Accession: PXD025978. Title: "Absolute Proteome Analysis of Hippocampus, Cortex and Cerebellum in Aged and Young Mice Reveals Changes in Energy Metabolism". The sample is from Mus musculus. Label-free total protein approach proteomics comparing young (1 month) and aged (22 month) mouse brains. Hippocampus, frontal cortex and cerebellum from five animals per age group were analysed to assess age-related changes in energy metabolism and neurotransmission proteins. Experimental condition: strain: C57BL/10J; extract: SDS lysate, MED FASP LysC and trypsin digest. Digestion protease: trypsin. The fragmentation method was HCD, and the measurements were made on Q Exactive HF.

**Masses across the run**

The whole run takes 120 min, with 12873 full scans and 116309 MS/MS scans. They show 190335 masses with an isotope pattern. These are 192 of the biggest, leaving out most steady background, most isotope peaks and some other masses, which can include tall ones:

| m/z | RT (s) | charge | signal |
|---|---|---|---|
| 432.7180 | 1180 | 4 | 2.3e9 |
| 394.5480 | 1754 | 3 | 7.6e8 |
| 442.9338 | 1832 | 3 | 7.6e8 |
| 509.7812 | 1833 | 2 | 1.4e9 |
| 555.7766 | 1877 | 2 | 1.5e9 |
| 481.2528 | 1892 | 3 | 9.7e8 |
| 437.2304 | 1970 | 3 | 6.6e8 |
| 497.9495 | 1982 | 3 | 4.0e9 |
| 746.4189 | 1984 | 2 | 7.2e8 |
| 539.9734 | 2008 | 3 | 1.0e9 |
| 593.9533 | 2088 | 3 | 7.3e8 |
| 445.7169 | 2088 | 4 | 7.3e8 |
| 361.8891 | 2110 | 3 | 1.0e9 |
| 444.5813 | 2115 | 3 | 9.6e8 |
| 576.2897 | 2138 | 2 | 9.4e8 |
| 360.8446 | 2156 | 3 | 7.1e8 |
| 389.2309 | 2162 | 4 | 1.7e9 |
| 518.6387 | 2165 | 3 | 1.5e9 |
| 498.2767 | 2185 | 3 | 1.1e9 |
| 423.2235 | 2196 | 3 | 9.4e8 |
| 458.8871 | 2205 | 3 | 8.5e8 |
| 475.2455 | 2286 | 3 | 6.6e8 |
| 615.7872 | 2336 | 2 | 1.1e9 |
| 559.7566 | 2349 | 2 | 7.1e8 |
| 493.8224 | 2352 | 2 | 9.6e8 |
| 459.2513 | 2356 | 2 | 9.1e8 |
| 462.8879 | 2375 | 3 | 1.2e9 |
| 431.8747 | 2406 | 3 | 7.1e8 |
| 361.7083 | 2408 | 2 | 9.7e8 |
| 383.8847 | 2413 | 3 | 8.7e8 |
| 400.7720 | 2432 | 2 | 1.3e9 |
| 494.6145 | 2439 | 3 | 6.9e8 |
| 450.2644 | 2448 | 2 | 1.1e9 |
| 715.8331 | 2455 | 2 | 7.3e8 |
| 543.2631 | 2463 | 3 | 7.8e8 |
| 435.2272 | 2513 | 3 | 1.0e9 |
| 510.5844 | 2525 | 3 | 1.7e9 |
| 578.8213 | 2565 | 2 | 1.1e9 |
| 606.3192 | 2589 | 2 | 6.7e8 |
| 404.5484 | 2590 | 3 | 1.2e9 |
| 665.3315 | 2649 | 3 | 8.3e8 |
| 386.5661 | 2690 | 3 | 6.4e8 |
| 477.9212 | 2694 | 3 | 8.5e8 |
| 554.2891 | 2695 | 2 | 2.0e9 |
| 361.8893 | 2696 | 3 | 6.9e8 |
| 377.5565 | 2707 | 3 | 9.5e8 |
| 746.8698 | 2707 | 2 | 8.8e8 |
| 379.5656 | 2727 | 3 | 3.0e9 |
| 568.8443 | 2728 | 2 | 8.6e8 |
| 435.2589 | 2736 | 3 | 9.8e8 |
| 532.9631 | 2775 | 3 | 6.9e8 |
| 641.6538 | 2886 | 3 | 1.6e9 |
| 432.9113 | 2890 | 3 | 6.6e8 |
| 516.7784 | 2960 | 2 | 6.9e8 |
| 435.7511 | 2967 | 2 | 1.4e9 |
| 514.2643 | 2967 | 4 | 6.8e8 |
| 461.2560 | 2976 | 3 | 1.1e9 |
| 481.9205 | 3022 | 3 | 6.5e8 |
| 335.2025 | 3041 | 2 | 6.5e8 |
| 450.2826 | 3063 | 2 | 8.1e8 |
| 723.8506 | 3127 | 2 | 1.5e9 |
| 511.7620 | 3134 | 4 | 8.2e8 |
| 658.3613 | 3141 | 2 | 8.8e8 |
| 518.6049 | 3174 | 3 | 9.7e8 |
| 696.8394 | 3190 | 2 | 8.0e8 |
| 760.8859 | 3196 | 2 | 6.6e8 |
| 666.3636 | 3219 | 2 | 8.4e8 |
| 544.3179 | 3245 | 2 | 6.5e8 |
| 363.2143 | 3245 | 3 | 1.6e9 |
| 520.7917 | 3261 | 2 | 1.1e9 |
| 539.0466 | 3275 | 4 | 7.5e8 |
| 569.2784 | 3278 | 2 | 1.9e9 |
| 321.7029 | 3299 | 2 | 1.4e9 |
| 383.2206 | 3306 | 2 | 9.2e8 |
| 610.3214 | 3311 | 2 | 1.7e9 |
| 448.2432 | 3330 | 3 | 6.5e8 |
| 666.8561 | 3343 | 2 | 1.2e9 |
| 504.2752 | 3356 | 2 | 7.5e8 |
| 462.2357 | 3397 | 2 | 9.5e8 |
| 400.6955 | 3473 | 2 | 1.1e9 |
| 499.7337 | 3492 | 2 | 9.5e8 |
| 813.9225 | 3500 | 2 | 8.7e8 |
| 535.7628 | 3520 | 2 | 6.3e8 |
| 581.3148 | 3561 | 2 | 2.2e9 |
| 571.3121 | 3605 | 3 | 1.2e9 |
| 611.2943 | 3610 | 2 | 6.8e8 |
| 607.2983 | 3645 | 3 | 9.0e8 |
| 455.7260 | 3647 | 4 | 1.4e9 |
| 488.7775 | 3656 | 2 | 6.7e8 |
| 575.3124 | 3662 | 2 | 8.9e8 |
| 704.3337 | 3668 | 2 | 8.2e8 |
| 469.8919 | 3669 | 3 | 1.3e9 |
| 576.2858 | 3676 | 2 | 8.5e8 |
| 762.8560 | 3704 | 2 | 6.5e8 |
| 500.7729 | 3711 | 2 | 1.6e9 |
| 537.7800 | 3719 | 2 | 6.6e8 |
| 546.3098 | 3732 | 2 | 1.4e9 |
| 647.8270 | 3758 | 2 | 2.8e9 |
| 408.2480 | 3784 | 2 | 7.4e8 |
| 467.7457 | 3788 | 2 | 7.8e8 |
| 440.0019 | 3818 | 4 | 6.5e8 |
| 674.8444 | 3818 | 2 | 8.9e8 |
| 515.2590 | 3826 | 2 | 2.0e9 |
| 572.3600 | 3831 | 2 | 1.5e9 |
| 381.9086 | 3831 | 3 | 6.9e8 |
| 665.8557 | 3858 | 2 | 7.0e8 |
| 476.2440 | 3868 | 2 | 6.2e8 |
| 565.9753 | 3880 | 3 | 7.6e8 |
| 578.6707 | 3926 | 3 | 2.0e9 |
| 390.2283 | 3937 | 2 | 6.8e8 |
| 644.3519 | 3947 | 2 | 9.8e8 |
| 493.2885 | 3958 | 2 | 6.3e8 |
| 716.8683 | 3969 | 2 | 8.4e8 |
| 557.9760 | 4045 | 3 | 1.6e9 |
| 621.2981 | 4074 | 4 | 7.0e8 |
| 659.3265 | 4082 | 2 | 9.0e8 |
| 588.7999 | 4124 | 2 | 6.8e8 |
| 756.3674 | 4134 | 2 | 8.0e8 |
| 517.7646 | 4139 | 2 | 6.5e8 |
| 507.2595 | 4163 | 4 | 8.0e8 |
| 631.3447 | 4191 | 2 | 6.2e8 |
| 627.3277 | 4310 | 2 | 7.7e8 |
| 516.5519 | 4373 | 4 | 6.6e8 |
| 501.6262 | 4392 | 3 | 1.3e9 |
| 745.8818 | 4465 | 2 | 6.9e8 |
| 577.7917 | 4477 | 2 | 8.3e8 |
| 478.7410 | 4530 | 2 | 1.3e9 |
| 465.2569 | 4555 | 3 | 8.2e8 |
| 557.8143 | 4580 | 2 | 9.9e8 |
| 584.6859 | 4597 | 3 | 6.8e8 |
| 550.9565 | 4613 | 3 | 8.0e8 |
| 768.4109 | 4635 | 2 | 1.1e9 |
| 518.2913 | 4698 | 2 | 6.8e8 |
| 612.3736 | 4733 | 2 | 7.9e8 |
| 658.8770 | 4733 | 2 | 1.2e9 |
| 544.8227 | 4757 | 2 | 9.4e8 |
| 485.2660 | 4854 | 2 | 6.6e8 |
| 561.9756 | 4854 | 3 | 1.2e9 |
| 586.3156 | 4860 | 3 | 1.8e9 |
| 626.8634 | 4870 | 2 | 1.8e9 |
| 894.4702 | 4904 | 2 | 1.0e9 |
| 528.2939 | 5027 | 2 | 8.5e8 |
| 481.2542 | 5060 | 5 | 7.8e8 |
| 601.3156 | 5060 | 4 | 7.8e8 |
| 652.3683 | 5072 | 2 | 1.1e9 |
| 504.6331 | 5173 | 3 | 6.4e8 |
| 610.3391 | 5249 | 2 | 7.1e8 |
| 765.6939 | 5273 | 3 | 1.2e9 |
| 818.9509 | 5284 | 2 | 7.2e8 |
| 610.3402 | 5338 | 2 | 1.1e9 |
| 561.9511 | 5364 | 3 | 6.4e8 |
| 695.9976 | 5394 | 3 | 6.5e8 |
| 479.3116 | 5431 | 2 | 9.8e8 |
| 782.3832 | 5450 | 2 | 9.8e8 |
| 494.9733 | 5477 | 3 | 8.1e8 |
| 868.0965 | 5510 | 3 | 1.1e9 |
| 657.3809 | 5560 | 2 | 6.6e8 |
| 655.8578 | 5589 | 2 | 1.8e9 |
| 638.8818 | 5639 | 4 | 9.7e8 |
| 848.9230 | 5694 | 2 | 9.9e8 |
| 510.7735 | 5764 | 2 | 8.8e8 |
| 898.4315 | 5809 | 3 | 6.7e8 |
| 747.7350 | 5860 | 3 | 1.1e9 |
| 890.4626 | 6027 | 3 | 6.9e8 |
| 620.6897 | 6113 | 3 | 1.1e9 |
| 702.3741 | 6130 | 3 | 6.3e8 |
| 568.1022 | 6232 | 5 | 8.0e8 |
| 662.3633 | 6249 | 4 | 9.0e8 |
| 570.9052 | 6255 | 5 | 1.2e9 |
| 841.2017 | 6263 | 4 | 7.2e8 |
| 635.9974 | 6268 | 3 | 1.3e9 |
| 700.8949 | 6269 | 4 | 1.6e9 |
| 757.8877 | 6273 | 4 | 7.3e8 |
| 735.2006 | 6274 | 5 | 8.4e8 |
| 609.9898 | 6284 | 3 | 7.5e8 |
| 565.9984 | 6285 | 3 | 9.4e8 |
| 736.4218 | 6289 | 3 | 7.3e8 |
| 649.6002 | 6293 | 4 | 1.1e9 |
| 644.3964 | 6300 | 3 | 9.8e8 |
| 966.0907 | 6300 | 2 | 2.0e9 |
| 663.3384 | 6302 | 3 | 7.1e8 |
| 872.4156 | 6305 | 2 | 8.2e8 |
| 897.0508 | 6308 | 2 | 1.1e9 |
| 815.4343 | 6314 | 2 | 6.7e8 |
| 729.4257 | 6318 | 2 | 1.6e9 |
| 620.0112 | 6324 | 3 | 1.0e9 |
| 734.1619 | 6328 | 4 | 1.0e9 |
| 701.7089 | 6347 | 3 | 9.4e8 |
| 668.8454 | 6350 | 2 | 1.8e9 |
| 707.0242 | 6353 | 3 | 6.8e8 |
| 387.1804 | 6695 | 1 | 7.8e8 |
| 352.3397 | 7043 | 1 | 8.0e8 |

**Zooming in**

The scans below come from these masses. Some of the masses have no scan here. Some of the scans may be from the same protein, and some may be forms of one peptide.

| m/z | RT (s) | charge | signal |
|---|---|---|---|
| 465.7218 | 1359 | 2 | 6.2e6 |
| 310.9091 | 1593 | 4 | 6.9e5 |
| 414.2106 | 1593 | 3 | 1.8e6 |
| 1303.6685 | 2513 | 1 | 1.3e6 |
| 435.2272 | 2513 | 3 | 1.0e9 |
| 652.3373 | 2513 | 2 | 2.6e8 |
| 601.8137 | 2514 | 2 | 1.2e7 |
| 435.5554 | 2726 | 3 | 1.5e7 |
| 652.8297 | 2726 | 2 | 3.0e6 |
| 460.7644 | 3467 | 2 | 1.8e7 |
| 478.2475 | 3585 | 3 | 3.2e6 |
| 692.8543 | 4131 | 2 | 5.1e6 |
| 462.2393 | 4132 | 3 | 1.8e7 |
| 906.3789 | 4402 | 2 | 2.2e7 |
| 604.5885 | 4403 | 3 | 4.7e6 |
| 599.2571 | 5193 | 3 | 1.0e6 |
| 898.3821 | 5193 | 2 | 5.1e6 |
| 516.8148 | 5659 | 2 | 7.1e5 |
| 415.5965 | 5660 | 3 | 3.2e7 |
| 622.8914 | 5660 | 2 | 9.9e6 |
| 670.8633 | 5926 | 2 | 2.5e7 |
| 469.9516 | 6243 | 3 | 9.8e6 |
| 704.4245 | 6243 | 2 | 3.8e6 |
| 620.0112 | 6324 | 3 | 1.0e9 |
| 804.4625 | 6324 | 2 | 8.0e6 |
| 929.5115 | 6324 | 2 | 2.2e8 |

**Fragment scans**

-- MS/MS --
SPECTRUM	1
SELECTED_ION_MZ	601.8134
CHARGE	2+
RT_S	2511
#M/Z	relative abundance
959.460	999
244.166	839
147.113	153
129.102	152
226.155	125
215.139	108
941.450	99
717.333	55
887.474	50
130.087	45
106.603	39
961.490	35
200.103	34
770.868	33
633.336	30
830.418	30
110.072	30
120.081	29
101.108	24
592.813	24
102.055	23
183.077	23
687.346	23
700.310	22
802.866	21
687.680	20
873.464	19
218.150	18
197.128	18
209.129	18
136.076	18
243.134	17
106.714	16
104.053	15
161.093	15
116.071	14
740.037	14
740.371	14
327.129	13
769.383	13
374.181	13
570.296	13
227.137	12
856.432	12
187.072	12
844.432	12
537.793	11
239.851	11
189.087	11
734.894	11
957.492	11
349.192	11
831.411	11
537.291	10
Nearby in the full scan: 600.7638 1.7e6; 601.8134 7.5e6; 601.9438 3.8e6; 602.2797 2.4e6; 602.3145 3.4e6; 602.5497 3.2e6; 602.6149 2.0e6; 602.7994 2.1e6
Fragment annotation:
147.113	y1
244.166	y2
873.464	y7
537.291	y9^2+
243.134	b2
633.336	b5
844.432	b7
959.460	b8
129.102	y1-18
130.087	y1-17
226.155	y2-18
227.137	y2-17
856.432	y7-17
941.450	b8-18
102.055	a1
215.139	a2
592.813	precursor-18^2+
327.129	internal PND
101.108	imm(K)
120.081	imm(F)
537.793	y9^2+ M+1
Best candidate: EISFRPNDPK (99%)

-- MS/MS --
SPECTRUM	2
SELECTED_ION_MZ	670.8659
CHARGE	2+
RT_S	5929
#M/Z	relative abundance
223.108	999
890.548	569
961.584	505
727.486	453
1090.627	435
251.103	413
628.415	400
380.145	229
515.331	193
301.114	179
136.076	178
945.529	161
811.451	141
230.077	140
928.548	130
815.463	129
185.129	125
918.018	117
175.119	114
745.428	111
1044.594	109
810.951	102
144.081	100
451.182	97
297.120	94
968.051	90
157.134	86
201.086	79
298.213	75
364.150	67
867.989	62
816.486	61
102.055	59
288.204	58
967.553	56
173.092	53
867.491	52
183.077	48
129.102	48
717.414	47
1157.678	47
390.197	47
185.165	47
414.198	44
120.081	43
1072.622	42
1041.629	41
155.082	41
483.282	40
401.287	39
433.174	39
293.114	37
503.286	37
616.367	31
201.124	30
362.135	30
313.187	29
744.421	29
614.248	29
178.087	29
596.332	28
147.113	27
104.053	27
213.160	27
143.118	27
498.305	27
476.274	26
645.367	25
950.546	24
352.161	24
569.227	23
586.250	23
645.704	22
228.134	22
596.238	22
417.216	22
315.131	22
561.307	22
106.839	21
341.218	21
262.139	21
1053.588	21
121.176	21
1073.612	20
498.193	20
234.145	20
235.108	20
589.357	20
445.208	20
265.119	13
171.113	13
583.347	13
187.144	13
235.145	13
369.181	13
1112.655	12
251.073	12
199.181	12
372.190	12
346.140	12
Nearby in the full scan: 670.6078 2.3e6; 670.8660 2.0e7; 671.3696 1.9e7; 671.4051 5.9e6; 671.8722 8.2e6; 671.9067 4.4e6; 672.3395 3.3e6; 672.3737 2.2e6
Fragment annotation:
175.119	y1
288.204	y2
401.287	y3
515.331	y4
628.415	y5
727.486	y6
890.548	y7
961.584	y8
1090.627	y9
251.103	b2
380.145	b3
451.182	b4
614.248	b5
498.305	y4-17
1072.622	y9-18
362.135	b3-18
433.174	b4-18
596.238	b5-18
223.108	a2
586.250	a5
173.092	internal EA-28
183.077	internal EA-18
185.165	internal VL-28
201.086	internal EA
213.160	internal VL
228.134	internal LN
235.108	internal AY
265.119	internal YE-28
293.114	internal YE
341.218	internal LNI
346.140	internal YEA-18
364.150	internal YEA
102.055	imm(E)
136.076	imm(Y)
Best candidate: SYEAYVLNIIR (99%)
Likely interfering peptide: DNALLAQLIQDK, 2+, precursor 671.38. Ions: y1 147.113, b2 230.077, y2 262.139, b3 301.114, y3 390.197, b4 414.198, y4 503.286, y5 616.367, y6 744.421, y7 815.463, y8 928.548, y9 1041.629

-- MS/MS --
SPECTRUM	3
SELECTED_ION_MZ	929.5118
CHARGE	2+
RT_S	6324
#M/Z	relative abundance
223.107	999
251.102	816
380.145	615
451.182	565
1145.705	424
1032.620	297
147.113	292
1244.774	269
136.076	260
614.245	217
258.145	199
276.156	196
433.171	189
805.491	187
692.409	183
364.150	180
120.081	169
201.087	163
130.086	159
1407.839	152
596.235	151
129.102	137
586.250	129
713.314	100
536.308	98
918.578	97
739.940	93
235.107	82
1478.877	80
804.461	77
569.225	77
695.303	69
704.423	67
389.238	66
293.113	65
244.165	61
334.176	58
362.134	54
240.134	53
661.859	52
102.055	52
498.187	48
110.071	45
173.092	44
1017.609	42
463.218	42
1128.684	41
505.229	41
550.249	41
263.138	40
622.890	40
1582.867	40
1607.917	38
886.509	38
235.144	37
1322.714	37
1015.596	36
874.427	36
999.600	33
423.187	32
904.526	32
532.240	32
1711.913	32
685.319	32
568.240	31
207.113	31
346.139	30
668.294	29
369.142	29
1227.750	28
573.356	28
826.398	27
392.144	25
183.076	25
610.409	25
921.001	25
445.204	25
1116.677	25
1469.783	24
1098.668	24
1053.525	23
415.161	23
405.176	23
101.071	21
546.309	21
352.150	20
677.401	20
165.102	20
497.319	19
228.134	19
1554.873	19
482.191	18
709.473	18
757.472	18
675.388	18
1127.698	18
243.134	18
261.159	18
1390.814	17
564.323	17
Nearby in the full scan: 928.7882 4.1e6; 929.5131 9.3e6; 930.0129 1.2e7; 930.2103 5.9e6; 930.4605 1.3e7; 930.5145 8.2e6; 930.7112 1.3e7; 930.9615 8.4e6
Relative to scan 2, the neutral mass is about 517.29 Da heavier. Shared peaks include scan 2's b2, b3, b4 and b5. Shifted by that mass: that scan's y1 to 692.409 (y5 here), y2 to 805.491 (y6 here), y3 to 918.578 (y7 here), y4 to 1032.620 (y8 here), y5 to 1145.705 (y9 here).
Fragment annotation:
147.113	y1
276.156	y2
389.238	y3
536.308	y4
692.409	y5
805.491	y6
918.578	y7
1032.620	y8
1145.705	y9
573.356	y9^2+
1244.774	y10
622.890	y10^2+
1407.839	y11
704.423	y11^2+
1478.877	y12
739.940	y12^2+
1607.917	y13
804.461	y13^2+
251.102	b2
380.145	b3
451.182	b4
614.245	b5
713.314	b6
826.398	b7
1053.525	b9
1322.714	b11
661.859	b11^2+
1469.783	b12
1582.867	b13
1711.913	b14
129.102	y1-18
130.086	y1-17
258.145	y2-18
675.388	y5-17
1015.596	y8-17
1127.698	y9-18
1128.684	y9-17
1227.750	y10-17
1390.814	y11-17
362.134	b3-18
433.171	b4-18
596.235	b5-18
695.303	b6-18
223.107	a2
352.150	a3
423.187	a4
586.250	a5
685.319	a6
1554.873	a13
921.001	precursor-17^2+
173.092	internal EA-28
183.076	internal EA-18
201.087	internal EA
207.113	internal AY-28
228.134	internal LN
235.107	internal AY
235.144	internal YV-28
243.134	internal LE
261.159	internal FL
263.138	internal YV
293.113	internal YE
334.176	internal AYV
346.139	internal YEA-18
364.150	internal YEA
463.218	internal EAYV
497.319	internal NIIR
102.055	imm(E)
120.081	imm(F)
136.076	imm(Y)
Best candidate: SYEAYVLNIIRFLEK (99%)

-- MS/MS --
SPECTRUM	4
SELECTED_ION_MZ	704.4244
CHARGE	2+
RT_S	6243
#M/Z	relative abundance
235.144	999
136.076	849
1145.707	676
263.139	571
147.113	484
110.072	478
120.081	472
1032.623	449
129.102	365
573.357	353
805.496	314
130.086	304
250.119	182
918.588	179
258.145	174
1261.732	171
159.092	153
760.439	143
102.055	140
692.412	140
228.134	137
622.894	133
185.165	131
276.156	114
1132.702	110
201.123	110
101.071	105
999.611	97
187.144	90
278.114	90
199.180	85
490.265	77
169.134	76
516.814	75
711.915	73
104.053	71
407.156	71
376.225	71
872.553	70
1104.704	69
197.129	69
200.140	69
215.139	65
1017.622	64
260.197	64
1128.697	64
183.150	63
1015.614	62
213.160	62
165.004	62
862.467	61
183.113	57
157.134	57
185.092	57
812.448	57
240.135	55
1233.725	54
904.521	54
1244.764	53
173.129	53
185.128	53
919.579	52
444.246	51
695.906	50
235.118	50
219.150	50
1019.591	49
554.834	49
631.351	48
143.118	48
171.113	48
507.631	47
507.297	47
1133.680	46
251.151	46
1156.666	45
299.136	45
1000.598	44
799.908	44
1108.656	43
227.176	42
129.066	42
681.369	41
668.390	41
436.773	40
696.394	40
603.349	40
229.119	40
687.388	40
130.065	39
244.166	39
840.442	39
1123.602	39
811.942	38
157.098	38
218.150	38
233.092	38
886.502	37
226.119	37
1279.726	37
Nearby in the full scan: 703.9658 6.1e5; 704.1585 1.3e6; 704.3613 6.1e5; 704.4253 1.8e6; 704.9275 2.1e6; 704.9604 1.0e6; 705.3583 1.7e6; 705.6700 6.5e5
Compared with scan 3, the neutral mass is about 450.17 Da lighter. Recurring here: scan 3's y5, y6, y7, y8, y9, y9^2+, y10 and y10^2+. Moved by the same mass, divided by the ion's charge: scan 3's b6 to 263.139 (b2 here), b7 to 376.225 (b3 here), b9 to 603.349 (b5 here), b11^2+ to 436.773 (b7^2+ here), b13 to 1132.702 (b9 here).
Fragment annotation:
147.113	y1
276.156	y2
692.412	y5
805.496	y6
918.588	y7
1032.623	y8
516.814	y8^2+
1145.707	y9
573.357	y9^2+
1244.764	y10
622.894	y10^2+
263.139	b2
376.225	b3
490.265	b4
603.349	b5
436.773	b7^2+
1132.702	b9
1261.732	b10
129.102	y1-18
130.086	y1-17
258.145	y2-18
1128.697	y9-17
235.144	a2
1104.704	a9
695.906	precursor-17^2+
185.165	internal VL-28
199.180	internal II-28
200.140	internal LN-28
213.160	internal VL
227.176	internal II
228.134	internal LN
102.055	imm(E)
120.081	imm(F)
136.076	imm(Y)
Best candidate: YVLNIIRFLEK (99%)

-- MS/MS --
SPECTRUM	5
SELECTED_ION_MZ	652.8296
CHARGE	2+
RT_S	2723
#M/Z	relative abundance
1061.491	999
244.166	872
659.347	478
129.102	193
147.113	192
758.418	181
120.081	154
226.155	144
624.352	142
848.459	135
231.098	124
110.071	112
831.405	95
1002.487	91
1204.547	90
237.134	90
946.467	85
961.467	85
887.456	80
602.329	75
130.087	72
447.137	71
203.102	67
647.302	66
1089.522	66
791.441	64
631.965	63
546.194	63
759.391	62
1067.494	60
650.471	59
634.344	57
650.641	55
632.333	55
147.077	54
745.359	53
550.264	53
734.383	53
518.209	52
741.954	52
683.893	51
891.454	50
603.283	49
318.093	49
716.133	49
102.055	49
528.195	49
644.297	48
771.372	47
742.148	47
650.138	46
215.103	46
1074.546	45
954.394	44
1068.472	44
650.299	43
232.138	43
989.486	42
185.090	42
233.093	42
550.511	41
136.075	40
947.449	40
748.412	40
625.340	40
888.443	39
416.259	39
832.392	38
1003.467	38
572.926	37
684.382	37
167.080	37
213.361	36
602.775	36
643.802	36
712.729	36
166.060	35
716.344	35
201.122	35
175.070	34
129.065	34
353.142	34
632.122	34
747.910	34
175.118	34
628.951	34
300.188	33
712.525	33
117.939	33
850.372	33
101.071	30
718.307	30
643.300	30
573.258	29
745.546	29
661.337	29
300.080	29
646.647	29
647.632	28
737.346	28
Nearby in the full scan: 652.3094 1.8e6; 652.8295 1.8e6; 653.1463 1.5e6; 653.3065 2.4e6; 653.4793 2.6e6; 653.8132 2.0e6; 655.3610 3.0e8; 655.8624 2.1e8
Against scan 1, this peptide measures about 102.03 Da heavier. Shared peaks include that scan's y1 and y2. Shifted by that mass: scan 1's b7 to 946.467 (b8 here), b8 to 1061.491 (b9 here).
Fragment annotation:
147.113	y1
244.166	y2
961.467	y8
231.098	b2
734.383	b6
946.467	b8
1061.491	b9
129.102	y1-18
130.087	y1-17
226.155	y2-18
203.102	a2
102.055	imm(E)
120.081	imm(F)
Best candidate: TEISFRPN[Deamidated]DPK (90%)

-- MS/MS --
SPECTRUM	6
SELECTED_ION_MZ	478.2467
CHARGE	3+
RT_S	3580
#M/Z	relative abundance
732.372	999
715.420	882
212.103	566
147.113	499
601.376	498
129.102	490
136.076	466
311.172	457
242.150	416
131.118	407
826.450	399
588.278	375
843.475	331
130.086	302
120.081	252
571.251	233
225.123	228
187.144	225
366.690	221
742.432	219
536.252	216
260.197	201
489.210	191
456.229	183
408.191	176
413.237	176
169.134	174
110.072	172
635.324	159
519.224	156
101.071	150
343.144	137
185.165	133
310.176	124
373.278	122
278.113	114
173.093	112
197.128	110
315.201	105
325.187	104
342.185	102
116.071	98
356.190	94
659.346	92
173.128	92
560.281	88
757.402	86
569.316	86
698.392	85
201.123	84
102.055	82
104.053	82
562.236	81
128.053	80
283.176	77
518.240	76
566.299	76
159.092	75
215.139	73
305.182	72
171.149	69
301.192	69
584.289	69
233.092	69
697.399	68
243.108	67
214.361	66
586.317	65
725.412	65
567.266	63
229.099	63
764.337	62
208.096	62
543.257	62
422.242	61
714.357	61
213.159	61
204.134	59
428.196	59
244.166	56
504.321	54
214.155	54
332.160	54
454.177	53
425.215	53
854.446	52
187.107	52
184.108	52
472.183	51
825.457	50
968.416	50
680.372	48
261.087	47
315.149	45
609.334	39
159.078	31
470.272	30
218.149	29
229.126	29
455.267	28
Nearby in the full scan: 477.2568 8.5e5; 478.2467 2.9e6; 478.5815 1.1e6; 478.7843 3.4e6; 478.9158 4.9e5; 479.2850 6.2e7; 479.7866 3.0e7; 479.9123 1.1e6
Fragment annotation:
147.113	y1
204.134	y2
305.182	y3
408.191	y4
536.252	y5
635.324	y6
732.372	y7
366.690	y7^2+
278.113	b2
489.210	b4
588.278	b5
129.102	y1-18
130.086	y1-17
187.107	y2-17
518.240	y5-18
519.224	y5-17
714.357	y7-18
261.087	b2-17
472.183	b4-17
571.251	b5-17
560.281	a5
311.172	internal PNV
325.187	internal PVQ
425.215	internal NPNV
428.196	internal PVQC
101.071	imm(Q)
136.076	imm(Y)
Best candidate: YNPNVLPVQCTGK (99%)
Likely interfering peptide: IQNPMILK, 2+, precursor 478.78. Ions: b2 242.150, y2 260.197, b3 356.190, y3 373.278, y4 504.321, b5 584.289, y5 601.376, y6 715.420, y7 843.475

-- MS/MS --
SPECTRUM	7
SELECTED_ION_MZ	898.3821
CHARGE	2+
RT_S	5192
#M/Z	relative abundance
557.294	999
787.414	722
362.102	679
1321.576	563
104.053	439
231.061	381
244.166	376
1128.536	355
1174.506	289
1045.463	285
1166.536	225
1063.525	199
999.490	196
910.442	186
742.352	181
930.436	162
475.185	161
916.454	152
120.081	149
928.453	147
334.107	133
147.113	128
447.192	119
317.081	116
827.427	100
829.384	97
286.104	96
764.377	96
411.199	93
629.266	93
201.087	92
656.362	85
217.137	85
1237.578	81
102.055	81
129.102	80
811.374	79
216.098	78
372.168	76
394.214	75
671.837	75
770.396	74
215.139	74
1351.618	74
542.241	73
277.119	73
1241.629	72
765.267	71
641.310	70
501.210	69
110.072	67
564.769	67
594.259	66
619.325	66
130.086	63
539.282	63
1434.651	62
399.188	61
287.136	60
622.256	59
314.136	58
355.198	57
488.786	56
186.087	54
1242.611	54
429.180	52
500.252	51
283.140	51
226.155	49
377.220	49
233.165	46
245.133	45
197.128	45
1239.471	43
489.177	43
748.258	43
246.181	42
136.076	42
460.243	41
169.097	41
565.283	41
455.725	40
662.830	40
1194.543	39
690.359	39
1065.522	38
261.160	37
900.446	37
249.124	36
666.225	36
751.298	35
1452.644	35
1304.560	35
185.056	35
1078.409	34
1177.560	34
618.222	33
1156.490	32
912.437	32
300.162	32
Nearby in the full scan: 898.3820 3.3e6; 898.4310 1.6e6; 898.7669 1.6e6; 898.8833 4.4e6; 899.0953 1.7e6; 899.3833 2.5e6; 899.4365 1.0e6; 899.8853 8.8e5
Fragment annotation:
147.113	y1
244.166	y2
460.243	y4
557.294	y5
656.362	y6
827.427	y8
930.436	y9
1045.463	y10
1174.506	y11
1321.576	y12
1434.651	y13
231.061	b2
362.102	b3
475.185	b4
622.256	b5
751.298	b6
1239.471	b11
129.102	y1-18
130.086	y1-17
226.155	y2-18
355.198	y3-18
539.282	y5-18
1156.490	y11-18
1304.560	y12-17
334.107	a3
447.192	a4
594.259	a5
197.128	internal VP
217.137	internal MI-28
233.165	internal IF-28
245.133	internal MI
249.124	internal FE-28
261.160	internal IF
277.119	internal FE
314.136	internal PSE
102.055	imm(E)
104.053	imm(M)
120.081	imm(F)
Best candidate: DDMIFEDCGNVPSEPK (99%)
Likely interfering peptide: AYHEQLSVAEITNACFEPANQMVK, 3+, precursor 898.43. Ions: y2 246.181, b3 372.168, y3 377.220, b4 501.210, y5 619.325, b5 629.266, y6 690.359, b6 742.352, y7 787.414, b7 829.384, y8 916.454, b8 928.453, b9 999.490, y9 1063.525, b10 1128.536, y10 1166.536, y11 1237.578, y12 1351.618

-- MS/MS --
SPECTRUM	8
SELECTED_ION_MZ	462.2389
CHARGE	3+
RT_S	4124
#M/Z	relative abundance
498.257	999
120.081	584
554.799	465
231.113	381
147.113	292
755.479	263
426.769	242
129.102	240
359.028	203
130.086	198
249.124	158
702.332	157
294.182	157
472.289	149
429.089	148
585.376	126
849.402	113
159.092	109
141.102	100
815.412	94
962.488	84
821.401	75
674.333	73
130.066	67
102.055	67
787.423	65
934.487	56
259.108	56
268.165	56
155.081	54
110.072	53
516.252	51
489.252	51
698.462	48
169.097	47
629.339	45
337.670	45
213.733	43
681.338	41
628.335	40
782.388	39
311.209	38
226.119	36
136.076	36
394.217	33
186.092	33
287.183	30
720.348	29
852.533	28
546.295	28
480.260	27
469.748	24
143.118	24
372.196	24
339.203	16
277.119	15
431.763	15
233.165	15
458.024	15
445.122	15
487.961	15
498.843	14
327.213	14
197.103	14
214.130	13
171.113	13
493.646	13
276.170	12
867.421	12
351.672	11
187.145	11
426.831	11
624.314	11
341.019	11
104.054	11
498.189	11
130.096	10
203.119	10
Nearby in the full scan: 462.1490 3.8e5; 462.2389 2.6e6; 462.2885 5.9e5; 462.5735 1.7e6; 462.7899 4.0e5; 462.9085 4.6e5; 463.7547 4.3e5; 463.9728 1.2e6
Fragment annotation:
147.113	y1
294.182	y2
480.260	y3
624.314	y5
681.338	y6
782.388	y7
469.748	y8^2+
498.257	y9^2+
554.799	y10^2+
628.335	y11^2+
277.119	b2
129.102	y1-18
130.086	y1-17
276.170	y2-18
489.252	y9-18^2+
259.108	b2-18
372.196	b3-18
102.055	a1
249.124	a2
143.118	internal LG-28
171.113	internal LG
214.130	internal GR
327.213	internal LGR
120.081	imm(F)
159.092	imm(W)
Best candidate: EFLGRTGGSWFK (99%)

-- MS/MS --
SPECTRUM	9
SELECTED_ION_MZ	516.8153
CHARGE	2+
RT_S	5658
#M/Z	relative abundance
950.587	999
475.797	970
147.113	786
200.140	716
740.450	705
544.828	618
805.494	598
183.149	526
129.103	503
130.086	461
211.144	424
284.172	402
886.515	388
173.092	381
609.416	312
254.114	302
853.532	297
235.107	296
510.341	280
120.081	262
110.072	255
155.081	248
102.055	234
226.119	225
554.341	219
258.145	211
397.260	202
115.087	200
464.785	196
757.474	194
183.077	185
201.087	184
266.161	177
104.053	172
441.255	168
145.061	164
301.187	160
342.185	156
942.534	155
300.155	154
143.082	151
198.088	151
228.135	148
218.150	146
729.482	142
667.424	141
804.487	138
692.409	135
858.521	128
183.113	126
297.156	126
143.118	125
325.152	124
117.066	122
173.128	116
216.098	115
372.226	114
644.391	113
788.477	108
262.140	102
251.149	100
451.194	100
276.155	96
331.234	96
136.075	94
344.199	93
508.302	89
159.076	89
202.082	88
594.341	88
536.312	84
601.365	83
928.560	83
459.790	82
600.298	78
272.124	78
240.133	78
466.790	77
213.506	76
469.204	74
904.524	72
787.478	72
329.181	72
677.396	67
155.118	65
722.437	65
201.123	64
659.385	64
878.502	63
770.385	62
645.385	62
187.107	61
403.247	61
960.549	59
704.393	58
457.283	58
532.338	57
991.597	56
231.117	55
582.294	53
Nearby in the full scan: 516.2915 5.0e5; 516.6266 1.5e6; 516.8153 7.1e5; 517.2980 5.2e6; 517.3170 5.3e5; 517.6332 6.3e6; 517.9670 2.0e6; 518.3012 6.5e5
Relative to scan 4, the neutral mass is about 375.22 Da lighter. Recurring here: scan 4's y1, y2, y5 and y6. Shifted by that mass: that scan's b5 to 228.135 (b2 here), b9 to 757.474 (b6 here), b10 to 886.515 (b7 here).
Fragment annotation:
147.113	y1
276.155	y2
536.312	y4
692.409	y5
805.494	y6
403.247	y6^2+
459.790	y7^2+
228.135	b2
644.391	b5
757.474	b6
886.515	b7
129.103	y1-18
130.086	y1-17
258.145	y2-18
787.478	y6-18
740.450	b6-17
200.140	a2
729.482	a6
858.521	a7
508.302	precursor-17^2+
102.055	imm(E)
120.081	imm(F)
Best candidate: NIIRFLEK (99%)

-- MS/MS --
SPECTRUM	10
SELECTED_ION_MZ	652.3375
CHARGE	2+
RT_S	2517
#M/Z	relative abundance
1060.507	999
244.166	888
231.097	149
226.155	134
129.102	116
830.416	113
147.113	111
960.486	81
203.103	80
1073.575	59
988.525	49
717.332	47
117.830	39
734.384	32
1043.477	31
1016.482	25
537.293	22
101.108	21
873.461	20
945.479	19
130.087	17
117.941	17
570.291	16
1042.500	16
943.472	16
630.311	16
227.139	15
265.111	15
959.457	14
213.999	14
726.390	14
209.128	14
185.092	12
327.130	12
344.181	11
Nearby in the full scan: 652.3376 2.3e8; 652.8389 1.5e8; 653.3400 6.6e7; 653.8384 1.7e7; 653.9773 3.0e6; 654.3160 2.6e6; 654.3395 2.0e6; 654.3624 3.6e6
Compared with scan 5, this peptide measures about 0.98 Da lighter. Recurring here: scan 5's b2, b6, y1 and y2. Moved by the same mass: scan 5's b8 to 945.479, b9 to 1060.507, y8 to 960.486.
Fragment annotation:
147.113	y1
244.166	y2
570.291	y5
726.390	y6
873.461	y7
960.486	y8
1073.575	y9
537.293	y9^2+
231.097	b2
344.181	b3
734.384	b6
945.479	b8
1060.507	b9
129.102	y1-18
130.087	y1-17
226.155	y2-18
227.139	y2-17
943.472	y8-17
1042.500	b9-18
1043.477	b9-17
203.103	a2
327.130	internal PND
101.108	imm(K)
Best candidate: TEISFRPNDPK (99%)

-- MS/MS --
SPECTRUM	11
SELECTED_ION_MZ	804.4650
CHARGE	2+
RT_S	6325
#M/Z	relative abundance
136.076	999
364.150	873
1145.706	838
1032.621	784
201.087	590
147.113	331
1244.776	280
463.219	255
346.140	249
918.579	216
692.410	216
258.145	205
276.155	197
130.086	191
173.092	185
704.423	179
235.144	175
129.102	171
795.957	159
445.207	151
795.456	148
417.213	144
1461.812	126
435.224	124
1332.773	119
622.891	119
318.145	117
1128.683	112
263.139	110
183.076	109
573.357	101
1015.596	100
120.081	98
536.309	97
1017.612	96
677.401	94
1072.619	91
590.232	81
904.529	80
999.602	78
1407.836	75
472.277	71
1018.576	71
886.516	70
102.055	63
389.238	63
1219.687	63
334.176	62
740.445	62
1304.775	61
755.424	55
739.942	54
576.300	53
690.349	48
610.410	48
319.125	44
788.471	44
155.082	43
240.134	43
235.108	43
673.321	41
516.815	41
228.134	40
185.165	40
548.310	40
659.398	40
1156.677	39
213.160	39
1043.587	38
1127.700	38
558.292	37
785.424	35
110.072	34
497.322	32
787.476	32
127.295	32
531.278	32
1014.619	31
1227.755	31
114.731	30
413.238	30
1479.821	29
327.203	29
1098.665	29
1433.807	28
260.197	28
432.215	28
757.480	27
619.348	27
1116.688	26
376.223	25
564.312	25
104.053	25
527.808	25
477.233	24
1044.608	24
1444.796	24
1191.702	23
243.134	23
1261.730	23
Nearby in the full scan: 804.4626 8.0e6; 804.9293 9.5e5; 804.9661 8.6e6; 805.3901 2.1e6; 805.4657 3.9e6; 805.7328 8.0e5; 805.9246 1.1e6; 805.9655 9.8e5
Compared with scan 4, the neutral mass is about 200.08 Da heavier. The peaks in common include that scan's y5, y7, y8, y8^2+, y9, y9^2+, y10 and y10^2+. Moved by the same mass: scan 4's b2 to 463.219 (b4 here), b3 to 576.300 (b5 here), b4 to 690.349 (b6 here), b9 to 1332.773 (b11 here), b10 to 1461.812 (b12 here).
Fragment annotation:
147.113	y1
276.155	y2
389.238	y3
536.309	y4
692.410	y5
918.579	y7
1032.621	y8
516.815	y8^2+
1145.706	y9
573.357	y9^2+
1244.776	y10
622.891	y10^2+
1407.836	y11
704.423	y11^2+
739.942	y12^2+
201.087	b2
364.150	b3
463.219	b4
576.300	b5
690.349	b6
1072.619	b9
1219.687	b10
1332.773	b11
1461.812	b12
129.102	y1-18
130.086	y1-17
258.145	y2-18
787.476	y6-18
788.471	y6-17
1014.619	y8-18
1015.596	y8-17
1127.700	y9-18
1128.683	y9-17
1227.755	y10-17
183.076	b2-18
346.140	b3-18
445.207	b4-18
558.292	b5-18
673.321	b6-17
785.424	b7-18
527.808	b9-18^2+
1444.796	b12-17
102.055	a1
173.092	a2
435.224	a4
548.310	a5
1304.775	a11
795.456	precursor-18^2+
795.957	precursor-17^2+
185.165	internal VL-28
213.160	internal VL
228.134	internal LN
235.108	internal AY
235.144	internal YV-28
243.134	internal LE
263.139	internal YV
327.203	internal VLN
334.176	internal AYV
376.223	internal YVL
497.322	internal NIIR
120.081	imm(F)
136.076	imm(Y)
740.445	y12^2+ M+1
Best candidate: EAYVLNIIRFLEK (99%)

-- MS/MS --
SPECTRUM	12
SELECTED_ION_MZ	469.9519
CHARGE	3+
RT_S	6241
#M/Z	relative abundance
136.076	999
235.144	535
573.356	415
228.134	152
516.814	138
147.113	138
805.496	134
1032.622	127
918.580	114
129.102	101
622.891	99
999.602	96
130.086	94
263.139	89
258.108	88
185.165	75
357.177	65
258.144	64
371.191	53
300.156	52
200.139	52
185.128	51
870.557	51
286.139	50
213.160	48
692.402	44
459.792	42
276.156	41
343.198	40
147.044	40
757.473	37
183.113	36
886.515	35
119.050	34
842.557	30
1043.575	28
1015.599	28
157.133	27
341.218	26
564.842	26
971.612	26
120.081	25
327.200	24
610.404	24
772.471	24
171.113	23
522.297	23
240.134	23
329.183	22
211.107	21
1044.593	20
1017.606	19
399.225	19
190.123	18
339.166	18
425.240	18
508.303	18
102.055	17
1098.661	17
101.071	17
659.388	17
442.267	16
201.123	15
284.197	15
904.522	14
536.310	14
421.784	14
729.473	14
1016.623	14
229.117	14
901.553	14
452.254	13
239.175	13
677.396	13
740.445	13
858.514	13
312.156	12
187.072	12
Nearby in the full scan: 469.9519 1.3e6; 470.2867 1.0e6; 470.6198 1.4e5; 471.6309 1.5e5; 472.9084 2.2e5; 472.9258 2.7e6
The same neutral mass as scan 4, in a different charge state and at about the same time. The peaks in common include scan 4's y2, y5, y6, y7, y8, y8^2+, y9^2+ and y10^2+.
Fragment annotation:
147.113	y1
276.156	y2
536.310	y4
692.402	y5
805.496	y6
918.580	y7
459.792	y7^2+
1032.622	y8
516.814	y8^2+
573.356	y9^2+
622.891	y10^2+
263.139	b2
129.102	y1-18
130.086	y1-17
258.144	y2-18
901.553	y7-17
1015.599	y8-17
508.303	y8-17^2+
564.842	y9-17^2+
235.144	a2
185.165	internal VL-28
200.139	internal LN-28
213.160	internal VL
228.134	internal LN
327.200	internal VLN
341.218	internal LNI
102.055	imm(E)
120.081	imm(F)
136.076	imm(Y)
Best candidate: YVLNIIRFLEK (99%)

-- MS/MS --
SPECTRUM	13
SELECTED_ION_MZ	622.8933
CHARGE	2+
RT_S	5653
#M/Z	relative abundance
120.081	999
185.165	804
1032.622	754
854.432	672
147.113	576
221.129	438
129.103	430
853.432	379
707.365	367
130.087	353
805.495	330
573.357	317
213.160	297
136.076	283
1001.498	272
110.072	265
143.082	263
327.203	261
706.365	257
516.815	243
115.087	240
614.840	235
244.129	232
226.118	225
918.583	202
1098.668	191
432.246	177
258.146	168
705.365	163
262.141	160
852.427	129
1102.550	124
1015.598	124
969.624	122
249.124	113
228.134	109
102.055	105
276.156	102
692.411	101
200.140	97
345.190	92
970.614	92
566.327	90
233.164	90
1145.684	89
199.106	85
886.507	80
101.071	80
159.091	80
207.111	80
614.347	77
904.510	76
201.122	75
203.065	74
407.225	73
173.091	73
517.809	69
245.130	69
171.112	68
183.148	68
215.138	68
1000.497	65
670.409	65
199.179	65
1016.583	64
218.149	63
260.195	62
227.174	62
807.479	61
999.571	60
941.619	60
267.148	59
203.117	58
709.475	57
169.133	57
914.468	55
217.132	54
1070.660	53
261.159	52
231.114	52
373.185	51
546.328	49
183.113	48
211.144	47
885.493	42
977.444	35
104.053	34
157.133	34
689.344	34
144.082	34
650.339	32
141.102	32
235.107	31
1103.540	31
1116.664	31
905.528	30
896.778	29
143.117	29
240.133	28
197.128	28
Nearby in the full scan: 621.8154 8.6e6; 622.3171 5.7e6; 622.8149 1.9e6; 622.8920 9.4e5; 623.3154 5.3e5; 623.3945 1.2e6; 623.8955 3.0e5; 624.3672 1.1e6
Relative to scan 12, this peptide measures about 163.06 Da lighter. The peaks in common include that scan's y1, y2, y5, y6, y7, y8, y8^2+ and y9^2+.
Fragment annotation:
147.113	y1
276.156	y2
692.411	y5
805.495	y6
918.583	y7
1032.622	y8
516.815	y8^2+
573.357	y9^2+
213.160	b2
327.203	b3
709.475	b6
969.624	b8
1098.668	b9
129.103	y1-18
130.087	y1-17
258.146	y2-18
1015.598	y8-17
185.165	a2
199.179	internal II-28
200.140	internal LN-28
227.174	internal II
228.134	internal LN
233.164	internal FL-28
261.159	internal FL
102.055	imm(E)
120.081	imm(F)
Best candidate: VLNIIRFLEK (99%)

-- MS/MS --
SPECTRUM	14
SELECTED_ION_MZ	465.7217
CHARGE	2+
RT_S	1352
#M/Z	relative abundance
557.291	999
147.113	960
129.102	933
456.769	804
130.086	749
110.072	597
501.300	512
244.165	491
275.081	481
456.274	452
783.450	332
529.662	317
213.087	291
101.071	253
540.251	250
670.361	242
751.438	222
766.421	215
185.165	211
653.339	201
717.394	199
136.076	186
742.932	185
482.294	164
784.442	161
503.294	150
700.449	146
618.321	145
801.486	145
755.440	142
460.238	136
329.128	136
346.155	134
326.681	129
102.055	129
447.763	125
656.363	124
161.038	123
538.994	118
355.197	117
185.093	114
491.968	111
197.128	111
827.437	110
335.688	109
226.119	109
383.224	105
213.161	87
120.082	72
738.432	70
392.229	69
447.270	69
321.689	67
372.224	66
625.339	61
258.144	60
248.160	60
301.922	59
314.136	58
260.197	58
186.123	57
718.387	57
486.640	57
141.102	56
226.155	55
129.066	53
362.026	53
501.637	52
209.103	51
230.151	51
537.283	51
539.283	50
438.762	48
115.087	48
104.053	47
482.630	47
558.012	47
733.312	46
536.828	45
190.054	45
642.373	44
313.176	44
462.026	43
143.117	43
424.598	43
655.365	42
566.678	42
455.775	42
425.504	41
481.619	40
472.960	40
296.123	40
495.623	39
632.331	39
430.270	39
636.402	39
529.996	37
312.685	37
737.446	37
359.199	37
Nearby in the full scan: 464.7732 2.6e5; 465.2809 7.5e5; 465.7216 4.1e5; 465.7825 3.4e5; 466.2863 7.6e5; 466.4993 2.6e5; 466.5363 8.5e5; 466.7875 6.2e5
Relative to scan 7, the neutral mass is about 865.32 Da lighter. Recurring here: scan 7's y1, y2, y4, y5 and y6.
Fragment annotation:
147.113	y1
244.165	y2
460.238	y4
557.291	y5
656.363	y6
161.038	b2
275.081	b3
129.102	y1-18
130.086	y1-17
226.155	y2-18
355.197	y3-18
539.283	y5-18
296.123	internal PSE-18
314.136	internal PSE
102.055	imm(E)
Best candidate: CGNVPSEPK (99%)

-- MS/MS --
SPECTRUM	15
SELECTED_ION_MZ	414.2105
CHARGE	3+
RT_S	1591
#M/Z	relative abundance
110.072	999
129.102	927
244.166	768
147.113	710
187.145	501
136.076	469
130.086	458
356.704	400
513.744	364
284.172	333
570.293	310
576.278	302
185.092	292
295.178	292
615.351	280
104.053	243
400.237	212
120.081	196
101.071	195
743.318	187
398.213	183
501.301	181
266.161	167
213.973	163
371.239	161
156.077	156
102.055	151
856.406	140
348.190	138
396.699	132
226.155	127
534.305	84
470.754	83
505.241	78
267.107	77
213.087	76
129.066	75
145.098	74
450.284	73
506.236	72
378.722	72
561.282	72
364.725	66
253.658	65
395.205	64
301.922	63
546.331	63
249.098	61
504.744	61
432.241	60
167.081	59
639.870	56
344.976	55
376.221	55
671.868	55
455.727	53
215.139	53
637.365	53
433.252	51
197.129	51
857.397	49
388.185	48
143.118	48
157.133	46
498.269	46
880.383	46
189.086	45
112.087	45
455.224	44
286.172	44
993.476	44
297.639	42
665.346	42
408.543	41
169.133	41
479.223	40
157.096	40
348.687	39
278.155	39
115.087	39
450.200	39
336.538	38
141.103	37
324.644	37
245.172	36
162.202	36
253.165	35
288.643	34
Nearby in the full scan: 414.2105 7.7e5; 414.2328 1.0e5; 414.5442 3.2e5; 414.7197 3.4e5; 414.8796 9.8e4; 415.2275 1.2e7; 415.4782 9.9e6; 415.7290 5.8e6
Fragment annotation:
147.113	y1
284.172	y2
576.278	y4
288.643	y4^2+
513.744	y7^2+
570.293	y8^2+
215.139	b2
371.239	b3
534.305	b4
665.346	b5
129.102	y1-18
130.086	y1-17
266.161	y2-18
395.205	y3-18
504.744	y7-18^2+
561.282	y8-18^2+
197.129	b2-18
187.145	a2
249.098	internal EH-18
267.107	internal EH
102.055	imm(E)
104.053	imm(M)
110.072	imm(H)
112.087	imm(R-17)
136.076	imm(Y)
Best candidate: TIRYMYEHK (99%)

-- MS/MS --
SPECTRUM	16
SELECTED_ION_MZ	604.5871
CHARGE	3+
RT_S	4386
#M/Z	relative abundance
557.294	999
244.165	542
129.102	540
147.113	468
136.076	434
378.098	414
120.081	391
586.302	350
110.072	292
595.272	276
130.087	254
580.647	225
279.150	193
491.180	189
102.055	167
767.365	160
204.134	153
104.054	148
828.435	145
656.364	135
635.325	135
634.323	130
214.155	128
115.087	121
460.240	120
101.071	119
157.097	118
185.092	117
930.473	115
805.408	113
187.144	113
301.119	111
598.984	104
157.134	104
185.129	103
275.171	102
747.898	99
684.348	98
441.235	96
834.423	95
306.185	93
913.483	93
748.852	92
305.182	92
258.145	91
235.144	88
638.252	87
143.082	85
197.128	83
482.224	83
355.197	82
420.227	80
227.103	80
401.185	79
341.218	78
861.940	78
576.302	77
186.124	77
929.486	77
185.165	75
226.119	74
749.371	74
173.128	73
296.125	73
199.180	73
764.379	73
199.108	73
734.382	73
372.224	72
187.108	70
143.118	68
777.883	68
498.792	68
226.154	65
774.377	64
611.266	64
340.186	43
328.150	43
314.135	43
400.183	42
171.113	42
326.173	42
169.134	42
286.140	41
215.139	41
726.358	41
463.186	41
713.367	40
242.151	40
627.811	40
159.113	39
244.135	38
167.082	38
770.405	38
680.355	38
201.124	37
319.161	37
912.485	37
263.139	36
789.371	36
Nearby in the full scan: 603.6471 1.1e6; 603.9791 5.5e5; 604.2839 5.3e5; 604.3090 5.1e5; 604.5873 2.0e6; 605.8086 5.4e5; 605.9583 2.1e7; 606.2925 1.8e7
Compared with scan 7, the neutral mass is about 15.99 Da heavier. The peaks in common include that scan's y1, y2, y4, y5 and y6. Shifted by that mass: scan 7's b3 to 378.098, b4 to 491.180, b5 to 638.252.
Fragment annotation:
147.113	y1
244.165	y2
187.108	y3^2+
460.240	y4
557.294	y5
279.150	y5^2+
656.364	y6
770.405	y7
378.098	b3
491.180	b4
638.252	b5
129.102	y1-18
130.087	y1-17
226.154	y2-18
355.197	y3-18
463.186	a4
296.125	internal PSE-18
314.135	internal PSE
102.055	imm(E)
104.054	imm(M)
120.081	imm(F)
Best candidate: DDM[Oxidation]IFEDCGNVPSEPK (99%)

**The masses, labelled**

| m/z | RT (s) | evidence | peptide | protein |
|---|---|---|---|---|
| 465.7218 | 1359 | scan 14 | CGNVPSEPK | Atp1b1 |
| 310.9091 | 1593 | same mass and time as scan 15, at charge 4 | TIRYMYEHK | Lgmn |
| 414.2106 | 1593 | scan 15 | TIRYMYEHK | Lgmn |
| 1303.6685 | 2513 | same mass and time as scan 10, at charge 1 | TEISFRPNDPK | Atp1b1 |
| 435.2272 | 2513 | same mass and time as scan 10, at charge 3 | TEISFRPNDPK | Atp1b1 |
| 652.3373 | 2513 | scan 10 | TEISFRPNDPK | Atp1b1 |
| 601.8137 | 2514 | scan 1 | EISFRPNDPK | Atp1b1 |
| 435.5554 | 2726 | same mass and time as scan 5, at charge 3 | TEISFRPN[Deamidated]DPK | Atp1b1 |
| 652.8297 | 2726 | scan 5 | TEISFRPN[Deamidated]DPK | Atp1b1 |
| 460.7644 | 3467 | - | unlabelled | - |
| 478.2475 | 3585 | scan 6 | YNPNVLPVQCTGK | Atp1b1 |
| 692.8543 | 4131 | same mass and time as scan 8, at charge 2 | EFLGRTGGSWFK | Atp1b1 |
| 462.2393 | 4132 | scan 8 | EFLGRTGGSWFK | Atp1b1 |
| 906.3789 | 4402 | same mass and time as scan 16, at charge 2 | DDM[Oxidation]IFEDCGNVPSEPK | Atp1b1 |
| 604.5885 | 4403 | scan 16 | DDM[Oxidation]IFEDCGNVPSEPK | Atp1b1 |
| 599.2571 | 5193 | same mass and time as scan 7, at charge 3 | DDMIFEDCGNVPSEPK | Atp1b1 |
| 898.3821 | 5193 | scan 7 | DDMIFEDCGNVPSEPK | Atp1b1 |
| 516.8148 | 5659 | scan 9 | NIIRFLEK | Atp1b1 |
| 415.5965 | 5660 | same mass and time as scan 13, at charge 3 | VLNIIRFLEK | Atp1b1 |
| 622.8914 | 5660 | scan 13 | VLNIIRFLEK | Atp1b1 |
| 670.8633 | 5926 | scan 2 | SYEAYVLNIIR | Atp1b1 |
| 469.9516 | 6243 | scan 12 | YVLNIIRFLEK | Atp1b1 |
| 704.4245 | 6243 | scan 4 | YVLNIIRFLEK | Atp1b1 |
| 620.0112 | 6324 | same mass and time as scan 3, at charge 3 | SYEAYVLNIIRFLEK | Atp1b1 |
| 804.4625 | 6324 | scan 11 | EAYVLNIIRFLEK | Atp1b1 |
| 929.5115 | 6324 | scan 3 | SYEAYVLNIIRFLEK | Atp1b1 |

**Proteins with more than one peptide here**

- Scans 1, 2, 3, 4, 5, 6, 7, 8, 9, 10, 11, 12, 13, 14 and 16: 12 peptides of Sodium/potassium-transporting ATPase subunit beta-1 (Atp1b1, P14094). These scans cover residues 23-34, 86-111, 119-134 and 205-217 of its 304 residues.